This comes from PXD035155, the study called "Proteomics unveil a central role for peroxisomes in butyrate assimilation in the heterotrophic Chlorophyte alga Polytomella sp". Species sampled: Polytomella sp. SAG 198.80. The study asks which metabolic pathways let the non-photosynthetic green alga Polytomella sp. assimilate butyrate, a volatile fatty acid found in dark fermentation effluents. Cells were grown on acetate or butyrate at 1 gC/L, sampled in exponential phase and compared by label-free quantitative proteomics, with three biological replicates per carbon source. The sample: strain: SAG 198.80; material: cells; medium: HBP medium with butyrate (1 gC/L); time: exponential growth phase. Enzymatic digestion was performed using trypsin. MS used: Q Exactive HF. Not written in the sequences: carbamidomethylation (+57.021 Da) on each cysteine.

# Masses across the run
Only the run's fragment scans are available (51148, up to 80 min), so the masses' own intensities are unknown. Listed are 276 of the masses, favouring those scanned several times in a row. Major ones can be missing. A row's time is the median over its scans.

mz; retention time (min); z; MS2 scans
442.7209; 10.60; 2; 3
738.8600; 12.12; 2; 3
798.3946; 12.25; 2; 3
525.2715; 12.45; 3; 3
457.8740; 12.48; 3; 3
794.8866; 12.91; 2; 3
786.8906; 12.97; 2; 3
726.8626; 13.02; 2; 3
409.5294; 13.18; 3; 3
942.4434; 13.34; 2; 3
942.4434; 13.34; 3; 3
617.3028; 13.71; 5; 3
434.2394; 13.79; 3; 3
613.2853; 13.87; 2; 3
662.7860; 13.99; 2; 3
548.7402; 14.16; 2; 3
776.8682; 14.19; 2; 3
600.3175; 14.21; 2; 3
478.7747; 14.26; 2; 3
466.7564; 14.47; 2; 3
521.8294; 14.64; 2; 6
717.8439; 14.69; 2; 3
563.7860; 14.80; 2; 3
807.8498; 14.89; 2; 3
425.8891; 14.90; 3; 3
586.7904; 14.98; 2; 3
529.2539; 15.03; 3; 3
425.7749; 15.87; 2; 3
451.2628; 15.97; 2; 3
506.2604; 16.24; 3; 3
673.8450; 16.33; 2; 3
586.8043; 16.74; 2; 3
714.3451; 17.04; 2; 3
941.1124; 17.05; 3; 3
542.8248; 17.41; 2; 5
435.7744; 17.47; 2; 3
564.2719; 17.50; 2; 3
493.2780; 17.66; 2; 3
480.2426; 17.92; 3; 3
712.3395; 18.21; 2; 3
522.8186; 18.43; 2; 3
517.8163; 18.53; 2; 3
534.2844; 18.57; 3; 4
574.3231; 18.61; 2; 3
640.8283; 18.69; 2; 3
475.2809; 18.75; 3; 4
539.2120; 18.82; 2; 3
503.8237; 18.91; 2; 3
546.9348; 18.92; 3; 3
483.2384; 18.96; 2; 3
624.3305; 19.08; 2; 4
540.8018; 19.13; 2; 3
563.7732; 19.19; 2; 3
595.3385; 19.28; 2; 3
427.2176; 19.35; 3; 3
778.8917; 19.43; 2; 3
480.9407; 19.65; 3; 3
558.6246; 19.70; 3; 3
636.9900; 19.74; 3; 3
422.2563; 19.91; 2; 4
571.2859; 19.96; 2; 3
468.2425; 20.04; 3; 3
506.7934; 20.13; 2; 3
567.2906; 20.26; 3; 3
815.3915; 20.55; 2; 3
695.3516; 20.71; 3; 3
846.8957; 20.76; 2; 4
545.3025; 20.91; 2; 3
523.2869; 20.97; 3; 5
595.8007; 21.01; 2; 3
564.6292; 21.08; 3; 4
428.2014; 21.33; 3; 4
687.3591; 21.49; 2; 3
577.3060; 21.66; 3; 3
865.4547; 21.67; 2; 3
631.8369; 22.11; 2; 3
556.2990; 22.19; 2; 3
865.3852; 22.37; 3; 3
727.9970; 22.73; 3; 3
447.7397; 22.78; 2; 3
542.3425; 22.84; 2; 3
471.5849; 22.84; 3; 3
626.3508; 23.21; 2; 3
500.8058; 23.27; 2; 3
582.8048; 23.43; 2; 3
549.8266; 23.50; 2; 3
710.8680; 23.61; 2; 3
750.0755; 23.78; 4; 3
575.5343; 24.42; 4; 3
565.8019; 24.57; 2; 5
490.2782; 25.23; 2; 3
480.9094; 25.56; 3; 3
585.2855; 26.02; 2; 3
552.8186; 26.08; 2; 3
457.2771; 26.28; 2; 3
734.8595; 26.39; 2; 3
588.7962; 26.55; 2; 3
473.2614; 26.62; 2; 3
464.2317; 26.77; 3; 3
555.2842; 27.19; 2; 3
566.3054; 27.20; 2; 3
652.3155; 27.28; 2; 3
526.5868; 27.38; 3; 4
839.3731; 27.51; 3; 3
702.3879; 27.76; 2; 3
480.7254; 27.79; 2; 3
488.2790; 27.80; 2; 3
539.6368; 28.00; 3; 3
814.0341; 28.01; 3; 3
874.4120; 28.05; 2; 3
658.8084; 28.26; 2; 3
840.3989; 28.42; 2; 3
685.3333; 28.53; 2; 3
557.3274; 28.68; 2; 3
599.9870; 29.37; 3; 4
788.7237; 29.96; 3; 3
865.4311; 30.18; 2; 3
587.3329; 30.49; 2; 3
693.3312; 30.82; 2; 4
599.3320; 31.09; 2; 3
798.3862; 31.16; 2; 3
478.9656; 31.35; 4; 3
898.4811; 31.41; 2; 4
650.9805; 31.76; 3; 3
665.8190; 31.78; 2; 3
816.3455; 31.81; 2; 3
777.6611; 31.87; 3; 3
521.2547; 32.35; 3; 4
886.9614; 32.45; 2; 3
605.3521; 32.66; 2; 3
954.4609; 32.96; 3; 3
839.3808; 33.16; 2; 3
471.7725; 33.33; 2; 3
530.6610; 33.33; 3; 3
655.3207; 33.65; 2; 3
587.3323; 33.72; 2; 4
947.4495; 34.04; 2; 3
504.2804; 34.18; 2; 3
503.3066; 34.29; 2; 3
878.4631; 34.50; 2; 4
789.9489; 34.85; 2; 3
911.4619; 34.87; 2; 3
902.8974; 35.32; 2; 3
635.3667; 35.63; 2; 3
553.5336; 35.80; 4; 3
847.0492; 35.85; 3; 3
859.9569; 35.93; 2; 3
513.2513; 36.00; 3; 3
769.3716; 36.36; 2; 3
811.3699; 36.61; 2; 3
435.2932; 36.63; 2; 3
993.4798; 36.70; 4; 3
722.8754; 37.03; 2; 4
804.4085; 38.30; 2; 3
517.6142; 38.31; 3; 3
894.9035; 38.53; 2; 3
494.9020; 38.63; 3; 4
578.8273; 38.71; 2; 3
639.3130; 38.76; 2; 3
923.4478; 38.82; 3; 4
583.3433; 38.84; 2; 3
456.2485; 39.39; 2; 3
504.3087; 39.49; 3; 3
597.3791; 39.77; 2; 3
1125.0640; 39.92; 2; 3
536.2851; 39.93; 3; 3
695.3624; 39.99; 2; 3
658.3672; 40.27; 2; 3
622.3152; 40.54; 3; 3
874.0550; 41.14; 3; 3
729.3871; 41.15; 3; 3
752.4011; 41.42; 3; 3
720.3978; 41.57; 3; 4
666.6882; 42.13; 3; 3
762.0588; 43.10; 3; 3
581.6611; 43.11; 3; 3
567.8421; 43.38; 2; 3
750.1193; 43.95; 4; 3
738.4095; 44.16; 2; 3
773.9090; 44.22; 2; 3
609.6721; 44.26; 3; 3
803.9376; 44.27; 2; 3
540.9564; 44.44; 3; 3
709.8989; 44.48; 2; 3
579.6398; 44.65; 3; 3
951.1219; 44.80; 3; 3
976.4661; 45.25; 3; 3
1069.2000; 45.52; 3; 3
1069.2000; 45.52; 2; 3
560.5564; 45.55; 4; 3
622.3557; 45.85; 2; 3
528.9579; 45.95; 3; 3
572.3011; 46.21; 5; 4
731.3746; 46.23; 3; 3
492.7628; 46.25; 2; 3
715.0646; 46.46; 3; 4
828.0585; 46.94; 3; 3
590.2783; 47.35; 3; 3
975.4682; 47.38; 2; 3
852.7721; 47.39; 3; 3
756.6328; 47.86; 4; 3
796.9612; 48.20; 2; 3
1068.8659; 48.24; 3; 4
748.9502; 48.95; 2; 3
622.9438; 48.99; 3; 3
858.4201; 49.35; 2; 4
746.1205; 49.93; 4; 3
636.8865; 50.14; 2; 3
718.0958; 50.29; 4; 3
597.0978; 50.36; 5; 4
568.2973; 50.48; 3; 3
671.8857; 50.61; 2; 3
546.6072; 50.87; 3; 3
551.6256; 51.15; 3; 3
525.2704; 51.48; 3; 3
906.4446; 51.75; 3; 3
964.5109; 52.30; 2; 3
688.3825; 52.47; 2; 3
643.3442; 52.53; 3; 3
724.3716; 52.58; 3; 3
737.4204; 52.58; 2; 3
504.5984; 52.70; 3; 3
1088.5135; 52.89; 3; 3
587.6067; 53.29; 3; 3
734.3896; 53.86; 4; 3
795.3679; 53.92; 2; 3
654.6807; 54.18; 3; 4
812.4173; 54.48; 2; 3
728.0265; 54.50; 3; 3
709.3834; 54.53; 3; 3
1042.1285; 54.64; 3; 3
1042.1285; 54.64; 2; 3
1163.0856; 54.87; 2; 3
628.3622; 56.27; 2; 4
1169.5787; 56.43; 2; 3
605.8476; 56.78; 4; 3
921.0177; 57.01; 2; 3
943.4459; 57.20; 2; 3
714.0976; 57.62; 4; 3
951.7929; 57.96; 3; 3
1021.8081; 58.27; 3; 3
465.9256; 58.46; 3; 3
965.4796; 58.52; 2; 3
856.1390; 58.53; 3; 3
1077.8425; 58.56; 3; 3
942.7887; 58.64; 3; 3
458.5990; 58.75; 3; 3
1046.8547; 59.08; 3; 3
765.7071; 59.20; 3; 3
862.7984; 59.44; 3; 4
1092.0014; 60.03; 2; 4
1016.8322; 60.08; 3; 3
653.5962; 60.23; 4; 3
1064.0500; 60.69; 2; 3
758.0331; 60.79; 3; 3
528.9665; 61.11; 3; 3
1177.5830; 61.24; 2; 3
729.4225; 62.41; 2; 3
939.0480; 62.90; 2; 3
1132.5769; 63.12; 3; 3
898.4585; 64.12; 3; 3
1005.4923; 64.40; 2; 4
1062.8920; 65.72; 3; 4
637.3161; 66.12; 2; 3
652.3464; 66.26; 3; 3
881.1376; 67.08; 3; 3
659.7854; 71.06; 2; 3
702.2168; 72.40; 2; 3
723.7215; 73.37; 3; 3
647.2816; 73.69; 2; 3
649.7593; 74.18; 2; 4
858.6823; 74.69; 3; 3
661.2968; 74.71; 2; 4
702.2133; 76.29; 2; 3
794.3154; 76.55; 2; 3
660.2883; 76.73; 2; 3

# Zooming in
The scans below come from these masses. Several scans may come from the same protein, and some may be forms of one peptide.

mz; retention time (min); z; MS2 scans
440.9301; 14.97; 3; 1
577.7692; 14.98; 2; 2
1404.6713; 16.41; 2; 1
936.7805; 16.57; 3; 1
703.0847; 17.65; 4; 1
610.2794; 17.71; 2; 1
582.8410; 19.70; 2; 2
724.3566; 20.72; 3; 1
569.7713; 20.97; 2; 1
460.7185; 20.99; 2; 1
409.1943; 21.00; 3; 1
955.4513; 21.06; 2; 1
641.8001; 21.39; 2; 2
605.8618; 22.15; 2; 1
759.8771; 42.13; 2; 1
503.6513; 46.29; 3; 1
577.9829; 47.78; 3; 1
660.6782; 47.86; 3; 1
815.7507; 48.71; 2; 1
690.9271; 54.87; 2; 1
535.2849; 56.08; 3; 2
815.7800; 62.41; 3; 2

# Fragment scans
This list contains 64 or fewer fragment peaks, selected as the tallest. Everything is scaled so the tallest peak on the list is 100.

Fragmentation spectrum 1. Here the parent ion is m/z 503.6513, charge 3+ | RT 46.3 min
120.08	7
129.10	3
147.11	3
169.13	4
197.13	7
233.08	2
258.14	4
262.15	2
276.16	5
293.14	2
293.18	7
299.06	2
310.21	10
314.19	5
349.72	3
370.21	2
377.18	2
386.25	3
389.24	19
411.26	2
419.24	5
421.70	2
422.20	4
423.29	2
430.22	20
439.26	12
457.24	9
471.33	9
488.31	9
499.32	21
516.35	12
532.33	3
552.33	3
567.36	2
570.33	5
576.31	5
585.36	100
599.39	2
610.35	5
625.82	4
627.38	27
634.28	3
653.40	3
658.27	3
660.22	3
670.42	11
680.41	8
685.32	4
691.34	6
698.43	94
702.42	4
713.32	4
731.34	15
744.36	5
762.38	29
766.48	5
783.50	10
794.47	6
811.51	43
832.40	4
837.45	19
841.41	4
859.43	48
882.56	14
Rank 1: KISGLQALLPVLEK [0.99]
Source protein: Uncharacterized protein (PPAR00522_LOCUS16354, A0A7S0V829, Polytomella parva)
Annotation: y5 at 585.36; b8 at 811.51; b6 at 627.38; b5 at 499.32; y3 at 389.24; y8 at 882.56; internal-PVLE at 439.26; internal-LPV at 310.21; a5 at 471.33; y4 at 488.31; b7-18 at 680.41; internal-PV at 197.13; y5^2 at 293.18; b8-17 at 794.47; b6-17 at 610.35; y2 at 276.16; b6^2 at 314.19; y2-18 at 258.14; internal-PV-28 at 169.13; b7^2 at 349.72; y1-18 at 129.10; y1 at 147.11; internal-GLQA at 370.21; a6 at 599.39; internal-LLPV at 423.29

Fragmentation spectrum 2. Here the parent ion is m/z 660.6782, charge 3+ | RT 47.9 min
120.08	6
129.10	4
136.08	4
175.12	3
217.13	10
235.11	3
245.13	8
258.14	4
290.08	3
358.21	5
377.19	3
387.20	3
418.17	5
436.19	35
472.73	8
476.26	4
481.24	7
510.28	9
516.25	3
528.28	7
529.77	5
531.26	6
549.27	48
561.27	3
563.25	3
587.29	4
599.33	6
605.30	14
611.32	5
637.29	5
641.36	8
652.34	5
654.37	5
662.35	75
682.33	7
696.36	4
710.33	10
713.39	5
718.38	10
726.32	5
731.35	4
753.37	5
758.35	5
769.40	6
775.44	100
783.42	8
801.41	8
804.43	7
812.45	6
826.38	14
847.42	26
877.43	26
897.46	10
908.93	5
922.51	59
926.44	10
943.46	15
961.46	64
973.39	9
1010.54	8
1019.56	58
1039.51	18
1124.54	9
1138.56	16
Rank 1: TM[Oxidation]KVELENPFILLCEK [0.99]
Source protein: Uncharacterized protein (PPAR00522_LOCUS16354, A0A7S0V829, Polytomella parva)
Annotation: y6 at 775.44; y5 at 662.35; b8 at 961.46; y7 at 922.51; y8 at 1019.56; y4 at 549.27; y3 at 436.19; b7 at 847.42; b8-18 at 943.46; b5 at 605.30; b8-64 at 897.46; b6 at 718.38; internal-PF-28 at 217.13; y8^2 at 510.28; internal-PF at 245.13; b8-17^2 at 472.73; b8^2 at 481.24; y4-18 at 531.26; immonium F at 120.08; b15-17^2 at 908.93; y3-18 at 418.17; internal-PFI at 358.21; b9^2 at 529.77; b4 at 476.26; b5-18 at 587.29; y1-18 at 129.10; y2-18 at 258.14; internal-LLCE at 516.25; b3 at 377.19; internal-LLC at 387.20; internal-CE at 290.08

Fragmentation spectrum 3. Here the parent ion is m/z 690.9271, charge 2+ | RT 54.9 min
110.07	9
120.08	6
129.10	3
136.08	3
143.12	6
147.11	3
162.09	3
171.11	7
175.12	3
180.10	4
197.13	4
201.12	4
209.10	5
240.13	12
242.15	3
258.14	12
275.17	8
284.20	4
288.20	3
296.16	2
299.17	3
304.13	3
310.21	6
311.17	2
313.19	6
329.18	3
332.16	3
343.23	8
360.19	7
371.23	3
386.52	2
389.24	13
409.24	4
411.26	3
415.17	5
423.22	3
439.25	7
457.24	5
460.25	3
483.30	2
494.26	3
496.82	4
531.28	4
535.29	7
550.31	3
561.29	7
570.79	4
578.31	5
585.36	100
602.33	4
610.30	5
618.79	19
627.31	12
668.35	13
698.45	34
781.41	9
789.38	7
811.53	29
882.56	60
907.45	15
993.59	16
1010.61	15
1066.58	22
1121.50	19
Relative to scan 1, the neutral mass is about 128.09 Da lighter. The peaks in common include that scan's y1, y3, y5 and y8. Shifted by that mass: scan 1's b5 to 371.23 (b4 here).
Rank 1: ISGLQALLPVLEK [0.99]
Source protein: Uncharacterized protein (PPAR00522_LOCUS16354, A0A7S0V829, Polytomella parva)
Annotation: y5 at 585.36; y8 at 882.56; y6 at 698.45; y7 at 811.53; y3 at 389.24; b3-18 at 240.13; b3 at 258.14; a4 at 343.23; internal-PVLE at 439.25; internal-GL at 171.11; internal-LQA at 313.19; internal-GL-28 at 143.12; internal-LPV at 310.21; y9-18^2 at 496.82; internal-PV at 197.13; b2 at 201.12; internal-LQ at 242.15; b4 at 371.23; internal-GLQ at 299.17; y1-18 at 129.10; y1 at 147.11

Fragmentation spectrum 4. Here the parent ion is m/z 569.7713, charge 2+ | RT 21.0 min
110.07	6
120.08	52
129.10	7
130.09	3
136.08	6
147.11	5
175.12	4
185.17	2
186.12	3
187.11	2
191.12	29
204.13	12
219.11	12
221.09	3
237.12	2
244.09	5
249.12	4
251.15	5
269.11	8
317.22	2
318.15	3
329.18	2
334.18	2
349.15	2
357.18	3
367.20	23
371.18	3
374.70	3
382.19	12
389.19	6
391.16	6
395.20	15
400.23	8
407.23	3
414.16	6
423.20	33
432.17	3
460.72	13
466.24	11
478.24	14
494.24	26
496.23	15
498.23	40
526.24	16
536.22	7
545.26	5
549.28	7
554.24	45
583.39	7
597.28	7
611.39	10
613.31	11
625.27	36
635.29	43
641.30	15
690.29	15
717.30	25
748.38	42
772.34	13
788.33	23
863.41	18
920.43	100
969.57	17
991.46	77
Rank 1: FAGDLHMYGK [0.99]
Source protein: methylmalonate-semialdehyde dehydrogenase (CoA acylating) (PPAR00522_LOCUS416, A0A7S0UIT6, Polytomella parva)
Annotation: y8 at 920.43; y9 at 991.46; immonium F at 120.08; y5 at 635.29; y6 at 748.38; y4 at 498.23; y7-18^2 at 423.20; a2 at 191.12; y3 at 367.20; y7 at 863.41; y9^2 at 496.23; b6 at 641.30; b7 at 772.34; y8^2 at 460.72; y2 at 204.13; internal-LHM at 382.19; b2 at 219.11; a6 at 613.31; internal-HM at 269.11; y1-18 at 129.10; b4 at 391.16; immonium H at 110.07; immonium Y at 136.08; internal-AGD at 244.09; internal-LH at 251.15; internal-LHMY at 545.26; y1 at 147.11; internal-YG at 221.09; internal-HMY at 432.17; y6^2 at 374.70; y5^2 at 318.15; internal-AGDL at 357.18; y1-17 at 130.09; y2-18 at 186.12; y2-17 at 187.11

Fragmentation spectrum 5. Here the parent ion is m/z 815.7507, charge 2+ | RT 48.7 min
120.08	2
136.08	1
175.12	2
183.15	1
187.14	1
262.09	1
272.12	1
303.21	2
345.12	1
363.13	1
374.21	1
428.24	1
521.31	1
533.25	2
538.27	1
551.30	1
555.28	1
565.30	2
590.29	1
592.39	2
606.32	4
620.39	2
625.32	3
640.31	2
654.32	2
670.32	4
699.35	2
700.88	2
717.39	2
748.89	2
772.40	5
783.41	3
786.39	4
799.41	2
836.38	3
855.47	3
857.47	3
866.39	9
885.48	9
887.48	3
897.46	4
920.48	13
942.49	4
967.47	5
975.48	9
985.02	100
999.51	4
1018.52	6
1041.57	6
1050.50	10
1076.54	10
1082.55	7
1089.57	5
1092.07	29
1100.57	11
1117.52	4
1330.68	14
Rank 1: none found
Seems to contain ions of: LRPEEFIGGTFTISNLGM[Oxidation]YGVK, charge 3, m/z 815.75; its peaks: y6 at 670.32; b6 at 772.40; y7 at 783.41; b7 at 885.48; b10 at 1100.57

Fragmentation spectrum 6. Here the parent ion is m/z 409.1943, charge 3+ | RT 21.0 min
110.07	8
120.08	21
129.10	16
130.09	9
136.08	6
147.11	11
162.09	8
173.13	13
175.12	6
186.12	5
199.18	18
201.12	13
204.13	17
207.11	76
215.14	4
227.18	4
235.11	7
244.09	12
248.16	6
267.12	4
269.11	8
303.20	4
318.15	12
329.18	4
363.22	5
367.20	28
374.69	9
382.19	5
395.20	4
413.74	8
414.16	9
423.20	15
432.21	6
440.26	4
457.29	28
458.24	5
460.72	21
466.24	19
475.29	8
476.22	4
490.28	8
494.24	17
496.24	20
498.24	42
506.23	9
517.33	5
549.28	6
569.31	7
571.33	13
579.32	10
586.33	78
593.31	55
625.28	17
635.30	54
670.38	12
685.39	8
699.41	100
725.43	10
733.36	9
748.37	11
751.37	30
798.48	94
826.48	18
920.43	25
Compared with scan 4, the neutral mass is about 87.03 Da heavier. Shared peaks include that scan's y4, y5, y5^2, y6, y6^2, y8, y8^2 and y9^2.
Rank 1: SFAGDLHMYGK [0.99]
Source protein: methylmalonate-semialdehyde dehydrogenase (CoA acylating) (PPAR00522_LOCUS416, A0A7S0UIT6, Polytomella parva)
Annotation: a2 at 207.11; y5 at 635.30; y4 at 498.24; y3 at 367.20; y8 at 920.43; immonium F at 120.08; y8^2 at 460.72; y9^2 at 496.24; y2 at 204.13; y1-18 at 129.10; y7-18^2 at 423.20; internal-AGD at 244.09; y5^2 at 318.15; y6 at 748.37; y1 at 147.11; y1-17 at 130.09; y6^2 at 374.69; immonium H at 110.07; b2 at 235.11; immonium Y at 136.08; y7^2 at 432.21; y2-18 at 186.12; internal-LHM at 382.19

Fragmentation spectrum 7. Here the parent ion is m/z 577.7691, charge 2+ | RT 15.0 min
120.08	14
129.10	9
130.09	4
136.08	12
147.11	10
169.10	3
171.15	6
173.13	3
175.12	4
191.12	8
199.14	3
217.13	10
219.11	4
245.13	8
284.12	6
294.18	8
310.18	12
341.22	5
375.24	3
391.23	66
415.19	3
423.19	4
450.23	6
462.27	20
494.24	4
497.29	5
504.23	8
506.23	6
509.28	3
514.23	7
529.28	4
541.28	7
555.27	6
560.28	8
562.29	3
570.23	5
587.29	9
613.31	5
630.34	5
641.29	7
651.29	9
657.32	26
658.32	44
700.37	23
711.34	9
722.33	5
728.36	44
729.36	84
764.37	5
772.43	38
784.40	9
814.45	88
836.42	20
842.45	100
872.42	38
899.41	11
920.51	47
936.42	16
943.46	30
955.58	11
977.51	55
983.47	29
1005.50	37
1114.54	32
Against scan 4, this peptide measures about 16.00 Da heavier. The peaks in common include that scan's b2, b6 and y1. Moved by the same mass, divided by the ion's charge: that scan's y4 to 514.23, y5 to 651.29, y6 to 764.37, y8 to 936.42, y9^2 to 504.23.
Rank 1: FAGDLHM[Oxidation]YGK [0.75]
Source protein: methylmalonate-semialdehyde dehydrogenase (CoA acylating) (PPAR00522_LOCUS416, A0A7S0UIT6, Polytomella parva), if the peptide is right
Annotation: y9-64 at 943.46; y8 at 936.42; immonium F at 120.08; immonium Y at 136.08; y1 at 147.11; y1-18 at 129.10; y5 at 651.29; y5-64 at 587.29; y9^2 at 504.23; a2 at 191.12; b6 at 641.29; y4 at 514.23; y4-64 at 450.23; y6 at 764.37; a6 at 613.31; y1-17 at 130.09; b2 at 219.11

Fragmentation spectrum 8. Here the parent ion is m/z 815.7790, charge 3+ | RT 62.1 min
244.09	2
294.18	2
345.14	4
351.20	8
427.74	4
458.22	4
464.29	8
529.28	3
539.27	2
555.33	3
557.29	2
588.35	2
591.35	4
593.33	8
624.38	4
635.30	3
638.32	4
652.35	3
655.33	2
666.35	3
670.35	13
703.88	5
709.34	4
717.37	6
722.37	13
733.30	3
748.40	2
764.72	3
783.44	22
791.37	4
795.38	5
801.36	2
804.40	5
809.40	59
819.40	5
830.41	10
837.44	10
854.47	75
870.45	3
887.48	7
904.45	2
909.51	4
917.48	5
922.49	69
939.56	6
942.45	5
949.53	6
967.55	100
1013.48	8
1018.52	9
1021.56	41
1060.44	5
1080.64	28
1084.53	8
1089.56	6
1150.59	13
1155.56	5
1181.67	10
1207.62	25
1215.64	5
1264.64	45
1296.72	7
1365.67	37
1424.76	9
Rank 1: KANLQDIAILTGGEVISEELGFK [0.99]
Source protein: Uncharacterized protein (PPAR00522_LOCUS16354, A0A7S0V829, Polytomella parva)
Annotation: b9 at 967.55; b8 at 854.47; y8 at 922.49; y7 at 809.40; y12 at 1264.64; y9 at 1021.56; b10 at 1080.64; y11 at 1207.62; b7 at 783.44; b6 at 670.35; y10 at 1150.59; y6 at 722.37; b11 at 1181.67; b8-17 at 837.44; b14 at 1424.76; y4 at 464.29; y3 at 351.20; y5 at 593.33; a9 at 939.56; b14-18^2 at 703.88; b11^2 at 591.35; internal-TGGE at 345.14; b8^2 at 427.74; b6-18 at 652.35; b5 at 555.33; y2 at 294.18; internal-QD at 244.09

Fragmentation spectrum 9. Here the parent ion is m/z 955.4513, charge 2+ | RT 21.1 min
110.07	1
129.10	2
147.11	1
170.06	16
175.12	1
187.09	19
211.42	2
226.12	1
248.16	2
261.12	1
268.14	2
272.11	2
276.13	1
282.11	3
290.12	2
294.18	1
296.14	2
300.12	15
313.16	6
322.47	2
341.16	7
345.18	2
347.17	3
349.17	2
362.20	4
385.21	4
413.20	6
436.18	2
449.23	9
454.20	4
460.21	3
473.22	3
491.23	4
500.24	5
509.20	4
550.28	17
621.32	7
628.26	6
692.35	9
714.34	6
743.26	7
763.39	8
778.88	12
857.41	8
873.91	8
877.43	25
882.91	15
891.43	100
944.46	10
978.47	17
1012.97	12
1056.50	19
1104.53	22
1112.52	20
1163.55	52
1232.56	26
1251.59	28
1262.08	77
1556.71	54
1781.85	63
Rank 1: GAPQHQQGGATGGAAATSNTK [0.99]
Source protein: methylmalonate-semialdehyde dehydrogenase (CoA acylating) (PPAR00522_LOCUS416, A0A7S0UIT6, Polytomella parva)
Annotation: y19^2 at 891.43; y19 at 1781.85; y17 at 1556.71; y14 at 1163.55; y10 at 877.43; y5 at 550.28; y11 at 978.47; y19-17^2 at 882.91; y17^2 at 778.88; y7 at 692.35; y4 at 449.23; b20-17^2 at 873.91; y8 at 763.39; y6 at 621.32; y3 at 362.20; b5 at 491.23; b5-18 at 473.22; y2 at 248.16; y3-17 at 345.18; y1-18 at 129.10; b3 at 226.12; y1 at 147.11; immonium H at 110.07

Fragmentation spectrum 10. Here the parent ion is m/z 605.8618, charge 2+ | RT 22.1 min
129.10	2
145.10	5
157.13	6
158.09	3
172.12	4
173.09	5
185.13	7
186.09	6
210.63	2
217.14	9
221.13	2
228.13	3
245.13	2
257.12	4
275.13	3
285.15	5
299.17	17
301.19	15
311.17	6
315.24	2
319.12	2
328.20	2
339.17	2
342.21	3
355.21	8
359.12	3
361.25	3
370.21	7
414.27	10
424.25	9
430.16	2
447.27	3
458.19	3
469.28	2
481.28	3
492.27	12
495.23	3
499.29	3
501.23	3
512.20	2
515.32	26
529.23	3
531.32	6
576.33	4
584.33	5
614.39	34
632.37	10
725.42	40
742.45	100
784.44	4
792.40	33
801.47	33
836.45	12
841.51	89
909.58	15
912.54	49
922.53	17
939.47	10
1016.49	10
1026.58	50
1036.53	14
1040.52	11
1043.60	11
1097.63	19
Rank 1: LANAVQVTLGPK [0.99]
Source protein: Uncharacterized protein (PPAR00522_LOCUS16354, A0A7S0V829, Polytomella parva)
Annotation: y7 at 742.45; y8 at 841.51; y7-17 at 725.42; y6 at 614.39; y5 at 515.32; y11 at 1097.63; b3 at 299.17; y3 at 301.19; y4 at 414.27; b2 at 185.13; b4 at 370.21; a2 at 157.13; internal-AN at 186.09; internal-NAV at 285.15; internal-ANA at 257.12; internal-VQ at 228.13; internal-AN-28 at 158.09; a4 at 342.21; y1-18 at 129.10; b5 at 469.28
Probable co-eluting peptide: TATFCTGVLSR, charge 2, m/z 606.81; its peaks: b2 at 173.09; y5 at 531.32; y6 at 632.37; y8 at 939.47; y9 at 1040.52

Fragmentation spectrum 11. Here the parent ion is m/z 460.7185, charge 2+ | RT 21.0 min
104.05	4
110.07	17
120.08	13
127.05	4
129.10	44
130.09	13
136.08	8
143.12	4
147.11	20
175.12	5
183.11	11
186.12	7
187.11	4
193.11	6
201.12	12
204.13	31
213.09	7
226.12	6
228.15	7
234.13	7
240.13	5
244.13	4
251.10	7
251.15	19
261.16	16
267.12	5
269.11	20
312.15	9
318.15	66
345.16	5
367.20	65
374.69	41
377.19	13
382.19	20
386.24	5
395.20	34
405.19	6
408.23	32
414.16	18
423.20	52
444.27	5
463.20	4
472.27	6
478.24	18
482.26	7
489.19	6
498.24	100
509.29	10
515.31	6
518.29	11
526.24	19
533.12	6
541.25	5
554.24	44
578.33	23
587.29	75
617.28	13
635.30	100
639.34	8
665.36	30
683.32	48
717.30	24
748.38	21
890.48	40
Relative to scan 4, the neutral mass is about 218.11 Da lighter. The peaks in common include that scan's y1, y2, y3, y4, y5, y5^2, y6 and y6^2. Shifted by that mass: scan 4's b6 to 423.20 (b4 here), b7 to 554.24 (b5 here).
Rank 1: GDLHMYGK [0.99]
Source protein: methylmalonate-semialdehyde dehydrogenase (CoA acylating) (PPAR00522_LOCUS416, A0A7S0UIT6, Polytomella parva)
Annotation: y4 at 498.24; y5 at 635.30; y5^2 at 318.15; y3 at 367.20; b4 at 423.20; y1-18 at 129.10; b5 at 554.24; y6^2 at 374.69; a4 at 395.20; y2 at 204.13; b6 at 717.30; y6 at 748.38; y1 at 147.11; internal-HM at 269.11; internal-LHM at 382.19; a5 at 526.24; internal-LH at 251.15; immonium H at 110.07; y1-17 at 130.09; immonium Y at 136.08; y2-18 at 186.12; internal-HMYG at 489.19; b4-18 at 405.19; immonium M at 104.05; y2-17 at 187.11

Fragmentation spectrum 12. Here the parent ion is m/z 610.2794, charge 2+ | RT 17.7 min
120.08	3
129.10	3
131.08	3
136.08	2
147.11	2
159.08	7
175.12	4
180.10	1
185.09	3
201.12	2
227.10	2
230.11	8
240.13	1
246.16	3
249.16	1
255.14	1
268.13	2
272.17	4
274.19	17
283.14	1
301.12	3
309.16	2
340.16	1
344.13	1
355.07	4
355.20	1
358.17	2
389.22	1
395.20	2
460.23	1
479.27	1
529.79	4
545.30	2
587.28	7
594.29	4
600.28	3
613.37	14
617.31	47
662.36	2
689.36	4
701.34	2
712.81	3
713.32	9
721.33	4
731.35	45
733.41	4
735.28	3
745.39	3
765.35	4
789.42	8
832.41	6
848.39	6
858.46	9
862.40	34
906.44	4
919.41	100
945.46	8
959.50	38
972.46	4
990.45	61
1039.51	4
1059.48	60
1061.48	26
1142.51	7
Rank 1: SAAAGMNPMDVR [0.99]
Source protein: Uncharacterized protein (PPAR00522_LOCUS16354, A0A7S0V829, Polytomella parva)
Annotation: y8 at 919.41; y9 at 990.45; y5 at 617.31; y6 at 731.35; y7 at 862.40; y10 at 1061.48; y2 at 274.19; b3 at 230.11; b2 at 159.08; y1 at 175.12; a2 at 131.08; y5-17 at 600.28; b5 at 358.17; b5-18 at 340.16; y3 at 389.22; b4-18 at 283.14; internal-PMD at 344.13

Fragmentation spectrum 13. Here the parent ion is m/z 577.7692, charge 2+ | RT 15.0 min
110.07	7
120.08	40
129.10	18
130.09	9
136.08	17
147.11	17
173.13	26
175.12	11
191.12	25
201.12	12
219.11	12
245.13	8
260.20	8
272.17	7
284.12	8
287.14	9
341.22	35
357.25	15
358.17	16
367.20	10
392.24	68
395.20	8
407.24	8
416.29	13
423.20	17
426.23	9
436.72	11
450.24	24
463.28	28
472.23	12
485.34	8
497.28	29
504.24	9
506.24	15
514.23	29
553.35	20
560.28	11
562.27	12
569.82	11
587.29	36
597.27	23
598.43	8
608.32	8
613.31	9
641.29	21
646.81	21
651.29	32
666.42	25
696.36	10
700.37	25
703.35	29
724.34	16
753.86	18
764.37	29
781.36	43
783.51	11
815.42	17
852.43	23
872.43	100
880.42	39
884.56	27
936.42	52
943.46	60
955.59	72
Against scan 4, this peptide measures about 16.00 Da heavier. The peaks in common include scan 4's b2, y1 and y3. Moved by the same mass: that scan's y4 to 514.23, y5 to 651.29, y6 to 764.37, y8 to 936.42.
Rank 1: FAGDLHM[Oxidation]YGK [0.99]
Source protein: methylmalonate-semialdehyde dehydrogenase (CoA acylating) (PPAR00522_LOCUS416, A0A7S0UIT6, Polytomella parva)
Annotation: y8-64 at 872.43; y9-64 at 943.46; y8 at 936.42; immonium F at 120.08; y5-64 at 587.29; y5 at 651.29; y4 at 514.23; y6 at 764.37; y6-64 at 700.37; a2 at 191.12; y4-64 at 450.24; y1-18 at 129.10; y1 at 147.11; internal-GDLH at 423.20; immonium Y at 136.08; b7-64 at 724.34; b2 at 219.11; y3 at 367.20; y1-17 at 130.09; immonium H at 110.07

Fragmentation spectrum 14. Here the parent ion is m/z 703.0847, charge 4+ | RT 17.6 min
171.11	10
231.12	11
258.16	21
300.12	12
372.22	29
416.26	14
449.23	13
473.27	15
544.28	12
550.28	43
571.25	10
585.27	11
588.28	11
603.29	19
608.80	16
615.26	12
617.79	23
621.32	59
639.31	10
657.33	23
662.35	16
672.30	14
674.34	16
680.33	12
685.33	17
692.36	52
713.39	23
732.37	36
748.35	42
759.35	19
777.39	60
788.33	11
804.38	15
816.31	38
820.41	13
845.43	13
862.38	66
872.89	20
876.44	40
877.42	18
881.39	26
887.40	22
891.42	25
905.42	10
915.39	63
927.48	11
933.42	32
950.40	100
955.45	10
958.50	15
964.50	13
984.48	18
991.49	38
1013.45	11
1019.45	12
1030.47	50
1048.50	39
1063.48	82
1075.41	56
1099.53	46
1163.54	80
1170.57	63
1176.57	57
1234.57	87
Relative to scan 9, the neutral mass is about 899.42 Da heavier. The peaks in common include that scan's y4, y5, y6, y7, y10 and y19^2.
Rank 1: WVPSDLSN[Deamidated]GAPQHQQGGATGGAAATSNTK [0.70] / WVPSDLSNGAPQHQQGGATGGAAATSNTK picked at isotope +1 [0.15]
The 1 Da shift has two readings: isotope or deamidation.
Source protein: methylmalonate-semialdehyde dehydrogenase (CoA acylating) (PPAR00522_LOCUS416, A0A7S0UIT6, Polytomella parva)
Annotation for the leading candidate: y6 at 621.32; y7 at 692.36; y5 at 550.28; y19^2 at 891.42; a2 at 258.16; y10 at 877.42; y7-18 at 674.34; y9 at 820.41; y4 at 449.23; b6-18 at 680.33; b5 at 585.27; y21^2 at 955.45

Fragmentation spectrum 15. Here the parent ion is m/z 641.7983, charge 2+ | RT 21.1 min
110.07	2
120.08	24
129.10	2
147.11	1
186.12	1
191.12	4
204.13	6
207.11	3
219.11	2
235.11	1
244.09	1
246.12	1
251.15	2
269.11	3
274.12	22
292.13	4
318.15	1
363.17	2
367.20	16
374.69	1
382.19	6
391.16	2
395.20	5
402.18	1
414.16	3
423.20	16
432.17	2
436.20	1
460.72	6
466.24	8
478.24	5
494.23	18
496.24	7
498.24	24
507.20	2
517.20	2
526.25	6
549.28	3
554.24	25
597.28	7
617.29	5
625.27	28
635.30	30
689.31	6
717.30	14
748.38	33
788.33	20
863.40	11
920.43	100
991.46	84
Relative to scan 6, this peptide measures about 57.02 Da heavier. The peaks in common include scan 6's y3, y4, y5, y6, y6^2, y8, y8^2 and y9^2. Moved by the same mass: scan 6's b2 to 292.13 (b3 here).
Rank 1: GSFAGDLHMYGK [0.99]
Source protein: methylmalonate-semialdehyde dehydrogenase (CoA acylating) (PPAR00522_LOCUS416, A0A7S0UIT6, Polytomella parva)
Annotation: y8 at 920.43; y9 at 991.46; y6 at 748.38; y5 at 635.30; immonium F at 120.08; y4 at 498.24; b3-18 at 274.12; y7-18^2 at 423.20; y3 at 367.20; y7 at 863.40; y9^2 at 496.24; y8^2 at 460.72; y2 at 204.13; internal-LHM at 382.19; b3 at 292.13; internal-FA-28 at 191.12; internal-SF-28 at 207.11; internal-HM at 269.11; internal-FA at 219.11; internal-HMY at 432.17; internal-LH at 251.15; internal-FAGD at 391.16; immonium H at 110.07; y1-18 at 129.10; b4 at 363.17; y6^2 at 374.69; internal-SF at 235.11; internal-AGD at 244.09; y1 at 147.11; b5-18 at 402.18; y2-18 at 186.12

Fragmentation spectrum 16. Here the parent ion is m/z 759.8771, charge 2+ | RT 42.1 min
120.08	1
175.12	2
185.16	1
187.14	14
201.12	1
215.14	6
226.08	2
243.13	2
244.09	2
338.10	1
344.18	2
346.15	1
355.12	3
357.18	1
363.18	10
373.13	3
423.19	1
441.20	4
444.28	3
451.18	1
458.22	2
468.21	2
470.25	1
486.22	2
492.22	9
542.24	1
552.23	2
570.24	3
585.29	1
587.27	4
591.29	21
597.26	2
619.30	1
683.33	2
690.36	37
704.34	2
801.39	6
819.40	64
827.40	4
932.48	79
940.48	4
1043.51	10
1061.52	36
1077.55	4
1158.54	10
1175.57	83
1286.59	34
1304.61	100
Rank 1: TLENELEVVEGMR [0.99]
Source protein: Uncharacterized protein (PPAR00522_LOCUS16354, A0A7S0V829, Polytomella parva)
Annotation: y11 at 1304.61; y10 at 1175.57; y8 at 932.48; y7 at 819.40; y6 at 690.36; y9 at 1061.52; y5 at 591.29; a2 at 187.14; y3 at 363.18; y9-18 at 1043.51; y10-17 at 1158.54; y4 at 492.22; b2 at 215.14; y7-18 at 801.39; b5 at 587.27; b4-17 at 441.20; internal-ENE at 373.13; internal-ENE-18 at 355.12; b5-17 at 570.24; internal-LENE at 486.22; internal-EN at 244.09; internal-LE at 243.13; b3 at 344.18; y1 at 175.12; b6-17 at 683.33; b4 at 458.22; internal-EN-18 at 226.08; internal-LEN at 357.18; y3-17 at 346.15

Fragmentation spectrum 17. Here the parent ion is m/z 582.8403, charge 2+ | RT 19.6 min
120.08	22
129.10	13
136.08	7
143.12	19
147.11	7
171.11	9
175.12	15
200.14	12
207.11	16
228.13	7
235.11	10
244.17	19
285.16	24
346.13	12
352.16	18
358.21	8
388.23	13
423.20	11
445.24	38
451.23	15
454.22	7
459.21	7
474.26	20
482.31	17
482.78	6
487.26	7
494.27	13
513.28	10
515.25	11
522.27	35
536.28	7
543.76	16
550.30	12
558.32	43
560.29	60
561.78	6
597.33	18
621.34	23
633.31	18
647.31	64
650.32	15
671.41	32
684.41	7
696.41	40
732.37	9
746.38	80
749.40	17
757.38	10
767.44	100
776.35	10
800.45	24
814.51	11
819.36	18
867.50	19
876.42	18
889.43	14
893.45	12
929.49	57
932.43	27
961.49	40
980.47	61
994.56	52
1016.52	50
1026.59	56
Rank 1: GINLAVDHVVK [0.99]
Source protein: Uncharacterized protein (PPAR00522_LOCUS16354, A0A7S0V829, Polytomella parva)
Annotation: y7 at 767.44; y9 at 994.56; y6 at 696.41; b3 at 285.16; a2 at 143.12; y5 at 597.33; y4 at 482.31; y1-18 at 129.10; b2 at 171.11; y1 at 147.11

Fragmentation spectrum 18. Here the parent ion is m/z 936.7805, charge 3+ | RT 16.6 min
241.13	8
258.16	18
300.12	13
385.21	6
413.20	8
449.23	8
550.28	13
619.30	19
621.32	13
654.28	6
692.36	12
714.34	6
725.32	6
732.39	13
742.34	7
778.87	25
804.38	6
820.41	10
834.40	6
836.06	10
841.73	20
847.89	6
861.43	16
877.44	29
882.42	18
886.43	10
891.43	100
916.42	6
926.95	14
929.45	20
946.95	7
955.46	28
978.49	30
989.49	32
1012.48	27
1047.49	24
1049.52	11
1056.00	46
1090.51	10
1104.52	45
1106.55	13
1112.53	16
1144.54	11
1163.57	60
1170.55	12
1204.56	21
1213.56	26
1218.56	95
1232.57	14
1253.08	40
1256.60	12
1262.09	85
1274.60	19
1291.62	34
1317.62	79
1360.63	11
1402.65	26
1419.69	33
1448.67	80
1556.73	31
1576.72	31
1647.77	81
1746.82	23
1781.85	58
Against scan 9, the neutral mass is about 898.43 Da heavier. Shared peaks include that scan's y7, y10, y11, y14, y17, y17^2, y19 and y19^2.
Rank 1: WVPSDLSNGAPQHQQGGATGGAAATSNTK [0.99]
Source protein: methylmalonate-semialdehyde dehydrogenase (CoA acylating) (PPAR00522_LOCUS416, A0A7S0UIT6, Polytomella parva)
Annotation: y19^2 at 891.43; y27^2 at 1262.09; y14 at 1163.57; y19 at 1781.85; y23^2 at 1056.00; y27-18^2 at 1253.08; y15 at 1291.62; y16 at 1419.69; y17 at 1556.73; y11 at 978.49; y10 at 877.44; y21^2 at 955.46; y22^2 at 1012.48; y26^2 at 1213.56; y16-17 at 1402.65; y17^2 at 778.87; y23-17^2 at 1047.49; y26-18^2 at 1204.56; y27^3 at 841.73; y15-17 at 1274.60; a2 at 258.16; y19-18^2 at 882.42; y24^2 at 1112.53; y20^2 at 926.95; internal-PSD at 300.12; y13 at 1106.55; y6 at 621.32; y5 at 550.28; y7 at 692.36; y12 at 1049.52; y9 at 820.41; y4 at 449.23; internal-PSDL at 413.20; y21-17^2 at 946.95; y18-17^2 at 834.40

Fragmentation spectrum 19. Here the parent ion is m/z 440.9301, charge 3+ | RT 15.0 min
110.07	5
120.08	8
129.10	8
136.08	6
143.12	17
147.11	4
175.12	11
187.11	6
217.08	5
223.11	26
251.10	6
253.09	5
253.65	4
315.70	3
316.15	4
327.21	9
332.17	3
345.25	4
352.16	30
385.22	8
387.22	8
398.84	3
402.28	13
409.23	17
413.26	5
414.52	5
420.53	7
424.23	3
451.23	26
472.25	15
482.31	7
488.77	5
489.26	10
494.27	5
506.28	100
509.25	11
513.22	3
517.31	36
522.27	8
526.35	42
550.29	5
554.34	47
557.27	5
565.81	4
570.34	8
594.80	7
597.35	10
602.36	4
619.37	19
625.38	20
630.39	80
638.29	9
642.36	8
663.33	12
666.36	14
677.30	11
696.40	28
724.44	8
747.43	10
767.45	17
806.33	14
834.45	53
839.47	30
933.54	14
Against scan 17, the neutral mass is about 156.10 Da heavier. The peaks in common include that scan's y1, y4, y6 and y7. Shifted by that mass: that scan's b2 to 327.21 (b3 here).
Rank 1: RGINLAVDHVVK [0.99]
Source protein: Uncharacterized protein (PPAR00522_LOCUS16354, A0A7S0V829, Polytomella parva)
Annotation: b5 at 554.34; a5 at 526.35; b8 at 839.47; internal-VDH at 352.16; y6 at 696.40; internal-VDHV at 451.23; b6 at 625.38; y7 at 767.45; b3 at 327.21; y1-18 at 129.10; b7 at 724.44; y4 at 482.31; immonium H at 110.07; b9^2 at 488.77; y1 at 147.11; y3 at 345.25; b4-17 at 424.23

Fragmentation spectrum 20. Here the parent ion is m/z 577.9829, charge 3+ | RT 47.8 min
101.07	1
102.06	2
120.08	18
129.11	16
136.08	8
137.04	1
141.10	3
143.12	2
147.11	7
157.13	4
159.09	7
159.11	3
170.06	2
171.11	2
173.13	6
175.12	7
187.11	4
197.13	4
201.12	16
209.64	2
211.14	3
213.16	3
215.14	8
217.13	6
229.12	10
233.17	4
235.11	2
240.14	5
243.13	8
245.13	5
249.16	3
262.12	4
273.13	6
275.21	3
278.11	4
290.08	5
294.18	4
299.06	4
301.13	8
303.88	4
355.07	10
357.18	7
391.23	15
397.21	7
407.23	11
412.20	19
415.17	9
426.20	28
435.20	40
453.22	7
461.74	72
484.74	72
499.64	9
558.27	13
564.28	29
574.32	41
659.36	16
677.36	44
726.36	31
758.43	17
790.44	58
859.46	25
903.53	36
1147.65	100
Rank 1: VELENPFILLCEKK [0.99]
Source protein: Uncharacterized protein (PPAR00522_LOCUS16354, A0A7S0V829, Polytomella parva)
Annotation: y9 at 1147.65; y6 at 790.44; y5 at 677.36; y9^2 at 574.32; y7 at 903.53; y4 at 564.28; immonium F at 120.08; a2 at 201.12; b2 at 229.12; internal-EL-28 at 215.14; internal-EL at 243.13; internal-LEN at 357.18; y1 at 147.11; internal-PF-28 at 217.13; internal-PF at 245.13; internal-CE at 290.08; y2 at 275.21; immonium E at 102.06

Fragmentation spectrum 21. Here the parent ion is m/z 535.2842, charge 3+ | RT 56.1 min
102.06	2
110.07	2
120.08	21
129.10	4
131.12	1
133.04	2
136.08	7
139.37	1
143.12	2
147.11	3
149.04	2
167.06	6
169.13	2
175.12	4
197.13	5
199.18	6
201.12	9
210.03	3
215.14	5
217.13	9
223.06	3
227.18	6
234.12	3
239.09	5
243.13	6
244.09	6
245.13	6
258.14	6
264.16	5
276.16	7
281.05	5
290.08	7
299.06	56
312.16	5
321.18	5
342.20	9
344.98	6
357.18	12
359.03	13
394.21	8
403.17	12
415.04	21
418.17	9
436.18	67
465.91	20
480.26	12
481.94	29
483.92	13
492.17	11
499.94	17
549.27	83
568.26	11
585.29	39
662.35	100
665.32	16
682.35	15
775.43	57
Compared with scan 20, the neutral mass is about 128.10 Da lighter. Recurring here: that scan's y1. Moved by the same mass: scan 20's y4 to 436.18 (y3 here), y5 to 549.27 (y4 here), y6 to 662.35 (y5 here), y7 to 775.43 (y6 here).
Rank 1: VELENPFILLCEK [0.99]
Source protein: Uncharacterized protein (PPAR00522_LOCUS16354, A0A7S0V829, Polytomella parva)
Annotation: y5 at 662.35; y4 at 549.27; y3 at 436.18; y6 at 775.43; b5 at 585.29; immonium F at 120.08; b6-17 at 665.32; b6 at 682.35; internal-LEN at 357.18; internal-LCE at 403.17; b5-17 at 568.26; a2 at 201.12; y3-18 at 418.17; internal-PF-28 at 217.13; b3 at 342.20; internal-CE at 290.08; y2 at 276.16; y2-18 at 258.14; internal-EN at 244.09; internal-PF at 245.13; internal-IL at 227.18; internal-EL at 243.13; internal-IL-28 at 199.18; internal-EL-28 at 215.14; y1-18 at 129.10; y1 at 147.11; immonium C(cam) at 133.04; immonium E at 102.06

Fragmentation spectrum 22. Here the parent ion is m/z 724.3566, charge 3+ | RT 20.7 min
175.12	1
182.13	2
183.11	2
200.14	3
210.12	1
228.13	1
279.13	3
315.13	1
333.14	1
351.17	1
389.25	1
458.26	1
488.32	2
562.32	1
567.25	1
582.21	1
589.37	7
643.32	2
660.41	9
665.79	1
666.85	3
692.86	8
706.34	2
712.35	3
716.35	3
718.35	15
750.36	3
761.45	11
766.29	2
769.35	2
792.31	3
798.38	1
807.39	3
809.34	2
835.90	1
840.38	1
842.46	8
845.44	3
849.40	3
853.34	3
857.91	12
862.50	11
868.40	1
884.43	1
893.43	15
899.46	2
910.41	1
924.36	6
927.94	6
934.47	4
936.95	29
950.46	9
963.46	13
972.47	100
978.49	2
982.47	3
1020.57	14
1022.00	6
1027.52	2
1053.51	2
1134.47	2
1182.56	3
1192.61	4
Rank 1: QVASATNDVAGDGTTTATVLTR plus a sodium ion in place of a proton (+21.982 Da), site not determined [0.90]
Source protein: Uncharacterized protein (PPAR00522_LOCUS16354, A0A7S0V829, Polytomella parva)
Annotation: y20^2 at 972.47; y19^2 at 936.95; precursor-18^3 at 718.35; y18^2 at 893.43; y10 at 1020.57; y20-18^2 at 963.46; y17^2 at 857.91; y8 at 862.50; y7 at 761.45; y6 at 660.41; y5 at 589.37; y19-18^2 at 927.94; y21^2 at 1022.00; y12 at 1192.61; y16^2 at 807.39; y17-17^2 at 849.40; b8-17 at 792.31; a2 at 200.14; y15^2 at 750.36; b8 at 809.34; b12-17 at 1134.47; y4 at 488.32; y3 at 389.25; y16-18^2 at 798.38; y1 at 175.12; y18-18^2 at 884.43; b2-18 at 210.12; b2 at 228.13

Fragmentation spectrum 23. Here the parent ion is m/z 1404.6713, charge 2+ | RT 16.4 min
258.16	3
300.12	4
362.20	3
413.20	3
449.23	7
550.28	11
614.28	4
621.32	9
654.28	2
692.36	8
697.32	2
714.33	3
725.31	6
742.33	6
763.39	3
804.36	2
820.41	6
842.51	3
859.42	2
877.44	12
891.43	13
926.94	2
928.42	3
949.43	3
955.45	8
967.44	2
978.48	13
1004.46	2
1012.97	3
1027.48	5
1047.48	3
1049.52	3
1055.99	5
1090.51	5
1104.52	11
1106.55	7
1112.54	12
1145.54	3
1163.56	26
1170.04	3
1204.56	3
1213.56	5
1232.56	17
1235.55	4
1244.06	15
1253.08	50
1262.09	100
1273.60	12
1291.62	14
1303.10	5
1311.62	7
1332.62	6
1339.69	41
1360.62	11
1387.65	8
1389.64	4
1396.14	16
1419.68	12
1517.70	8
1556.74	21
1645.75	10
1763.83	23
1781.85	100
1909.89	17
The same neutral mass as scan 18, in a different charge state and at about the same time. The peaks in common include scan 18's y19, y19^2, y20^2, y21^2, y23^2, y24^2, y26^2 and y27^2.
Rank 1: WVPSDLSNGAPQHQQGGATGGAAATSNTK [0.99]
Source protein: methylmalonate-semialdehyde dehydrogenase (CoA acylating) (PPAR00522_LOCUS416, A0A7S0UIT6, Polytomella parva)
Annotation: y27^2 at 1262.09; y19 at 1781.85; y27-18^2 at 1253.08; y14 at 1163.56; y19-18 at 1763.83; y17 at 1556.74; y21 at 1909.89; precursor-17^2 at 1396.14; y15 at 1291.62; y19^2 at 891.43; y11 at 978.48; y16 at 1419.68; y24^2 at 1112.54; y15-18 at 1273.60; y10 at 877.44; y5 at 550.28; b15 at 1645.75; y6 at 621.32; b14 at 1517.70; y7 at 692.36; y21^2 at 955.45; y13 at 1106.55; y28^2 at 1311.62; y4 at 449.23; y9 at 820.41; y28-17^2 at 1303.10; b10 at 1027.48; y26^2 at 1213.56; y23^2 at 1055.99; b13 at 1389.64; internal-PSDLSN at 614.28; b12-17 at 1235.55; internal-PSD at 300.12; y8 at 763.39; internal-PSDL at 413.20; y12 at 1049.52; y14-18 at 1145.54; y25^2 at 1170.04; y3 at 362.20; a2 at 258.16; y26-18^2 at 1204.56; y23-17^2 at 1047.48; y10-18 at 859.42; y20^2 at 926.94

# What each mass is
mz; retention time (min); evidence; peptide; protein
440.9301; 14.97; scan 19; RGINLAVDHVVK; Uncharacterized protein (A0A7S0V829)
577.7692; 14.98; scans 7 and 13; FAGDLHM[Oxidation]YGK; methylmalonate-semialdehyde dehydrogenase (CoA acylating) (A0A7S0UIT6)
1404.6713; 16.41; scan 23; WVPSDLSNGAPQHQQGGATGGAAATSNTK; methylmalonate-semialdehyde dehydrogenase (CoA acylating) (A0A7S0UIT6)
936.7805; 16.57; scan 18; WVPSDLSNGAPQHQQGGATGGAAATSNTK; methylmalonate-semialdehyde dehydrogenase (CoA acylating) (A0A7S0UIT6)
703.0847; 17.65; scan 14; WVPSDLSN[Deamidated]GAPQHQQGGATGGAAATSNTK (uncertain); methylmalonate-semialdehyde dehydrogenase (CoA acylating) (A0A7S0UIT6)
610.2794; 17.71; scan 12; SAAAGMNPMDVR; Uncharacterized protein (A0A7S0V829)
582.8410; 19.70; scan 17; GINLAVDHVVK; Uncharacterized protein (A0A7S0V829)
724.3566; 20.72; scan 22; QVASATNDVAGDGTTTATVLTR + a sodium ion in place of a proton (+21.982 Da) (site open); Uncharacterized protein (A0A7S0V829)
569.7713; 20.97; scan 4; FAGDLHMYGK; methylmalonate-semialdehyde dehydrogenase (CoA acylating) (A0A7S0UIT6)
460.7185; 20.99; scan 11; GDLHMYGK; methylmalonate-semialdehyde dehydrogenase (CoA acylating) (A0A7S0UIT6)
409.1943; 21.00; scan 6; SFAGDLHMYGK; methylmalonate-semialdehyde dehydrogenase (CoA acylating) (A0A7S0UIT6)
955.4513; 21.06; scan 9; GAPQHQQGGATGGAAATSNTK; methylmalonate-semialdehyde dehydrogenase (CoA acylating) (A0A7S0UIT6)
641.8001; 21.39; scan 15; GSFAGDLHMYGK; methylmalonate-semialdehyde dehydrogenase (CoA acylating) (A0A7S0UIT6)
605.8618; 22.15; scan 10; LANAVQVTLGPK; Uncharacterized protein (A0A7S0V829)
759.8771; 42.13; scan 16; TLENELEVVEGMR; Uncharacterized protein (A0A7S0V829)
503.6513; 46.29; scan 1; KISGLQALLPVLEK; Uncharacterized protein (A0A7S0V829)
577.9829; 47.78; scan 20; VELENPFILLCEKK; Uncharacterized protein (A0A7S0V829)
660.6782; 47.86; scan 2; TM[Oxidation]KVELENPFILLCEK; Uncharacterized protein (A0A7S0V829)
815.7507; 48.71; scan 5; unassigned; -
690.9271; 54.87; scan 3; ISGLQALLPVLEK; Uncharacterized protein (A0A7S0V829)
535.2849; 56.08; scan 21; VELENPFILLCEK; Uncharacterized protein (A0A7S0V829)
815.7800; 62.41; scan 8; KANLQDIAILTGGEVISEELGFK; Uncharacterized protein (A0A7S0V829)

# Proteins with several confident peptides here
- Scans 1, 2, 3, 8, 10, 12, 16, 17, 19, 20, 21 and 22: 12 peptides of Uncharacterized protein (PPAR00522_LOCUS16354, A0A7S0V829, Polytomella parva). These scans cover residues 50-61, 103-124, 133-156, 209-221, 237-266 and 313-335 of its 409 residues.
- Scans 4, 6, 9, 11, 13, 14, 15, 18 and 23: 6 peptides of methylmalonate-semialdehyde dehydrogenase (CoA acylating) (PPAR00522_LOCUS416, A0A7S0UIT6, Polytomella parva). These scans cover residues 502-513 and 529-557 of its 574 residues. Scan 7 may belong here too.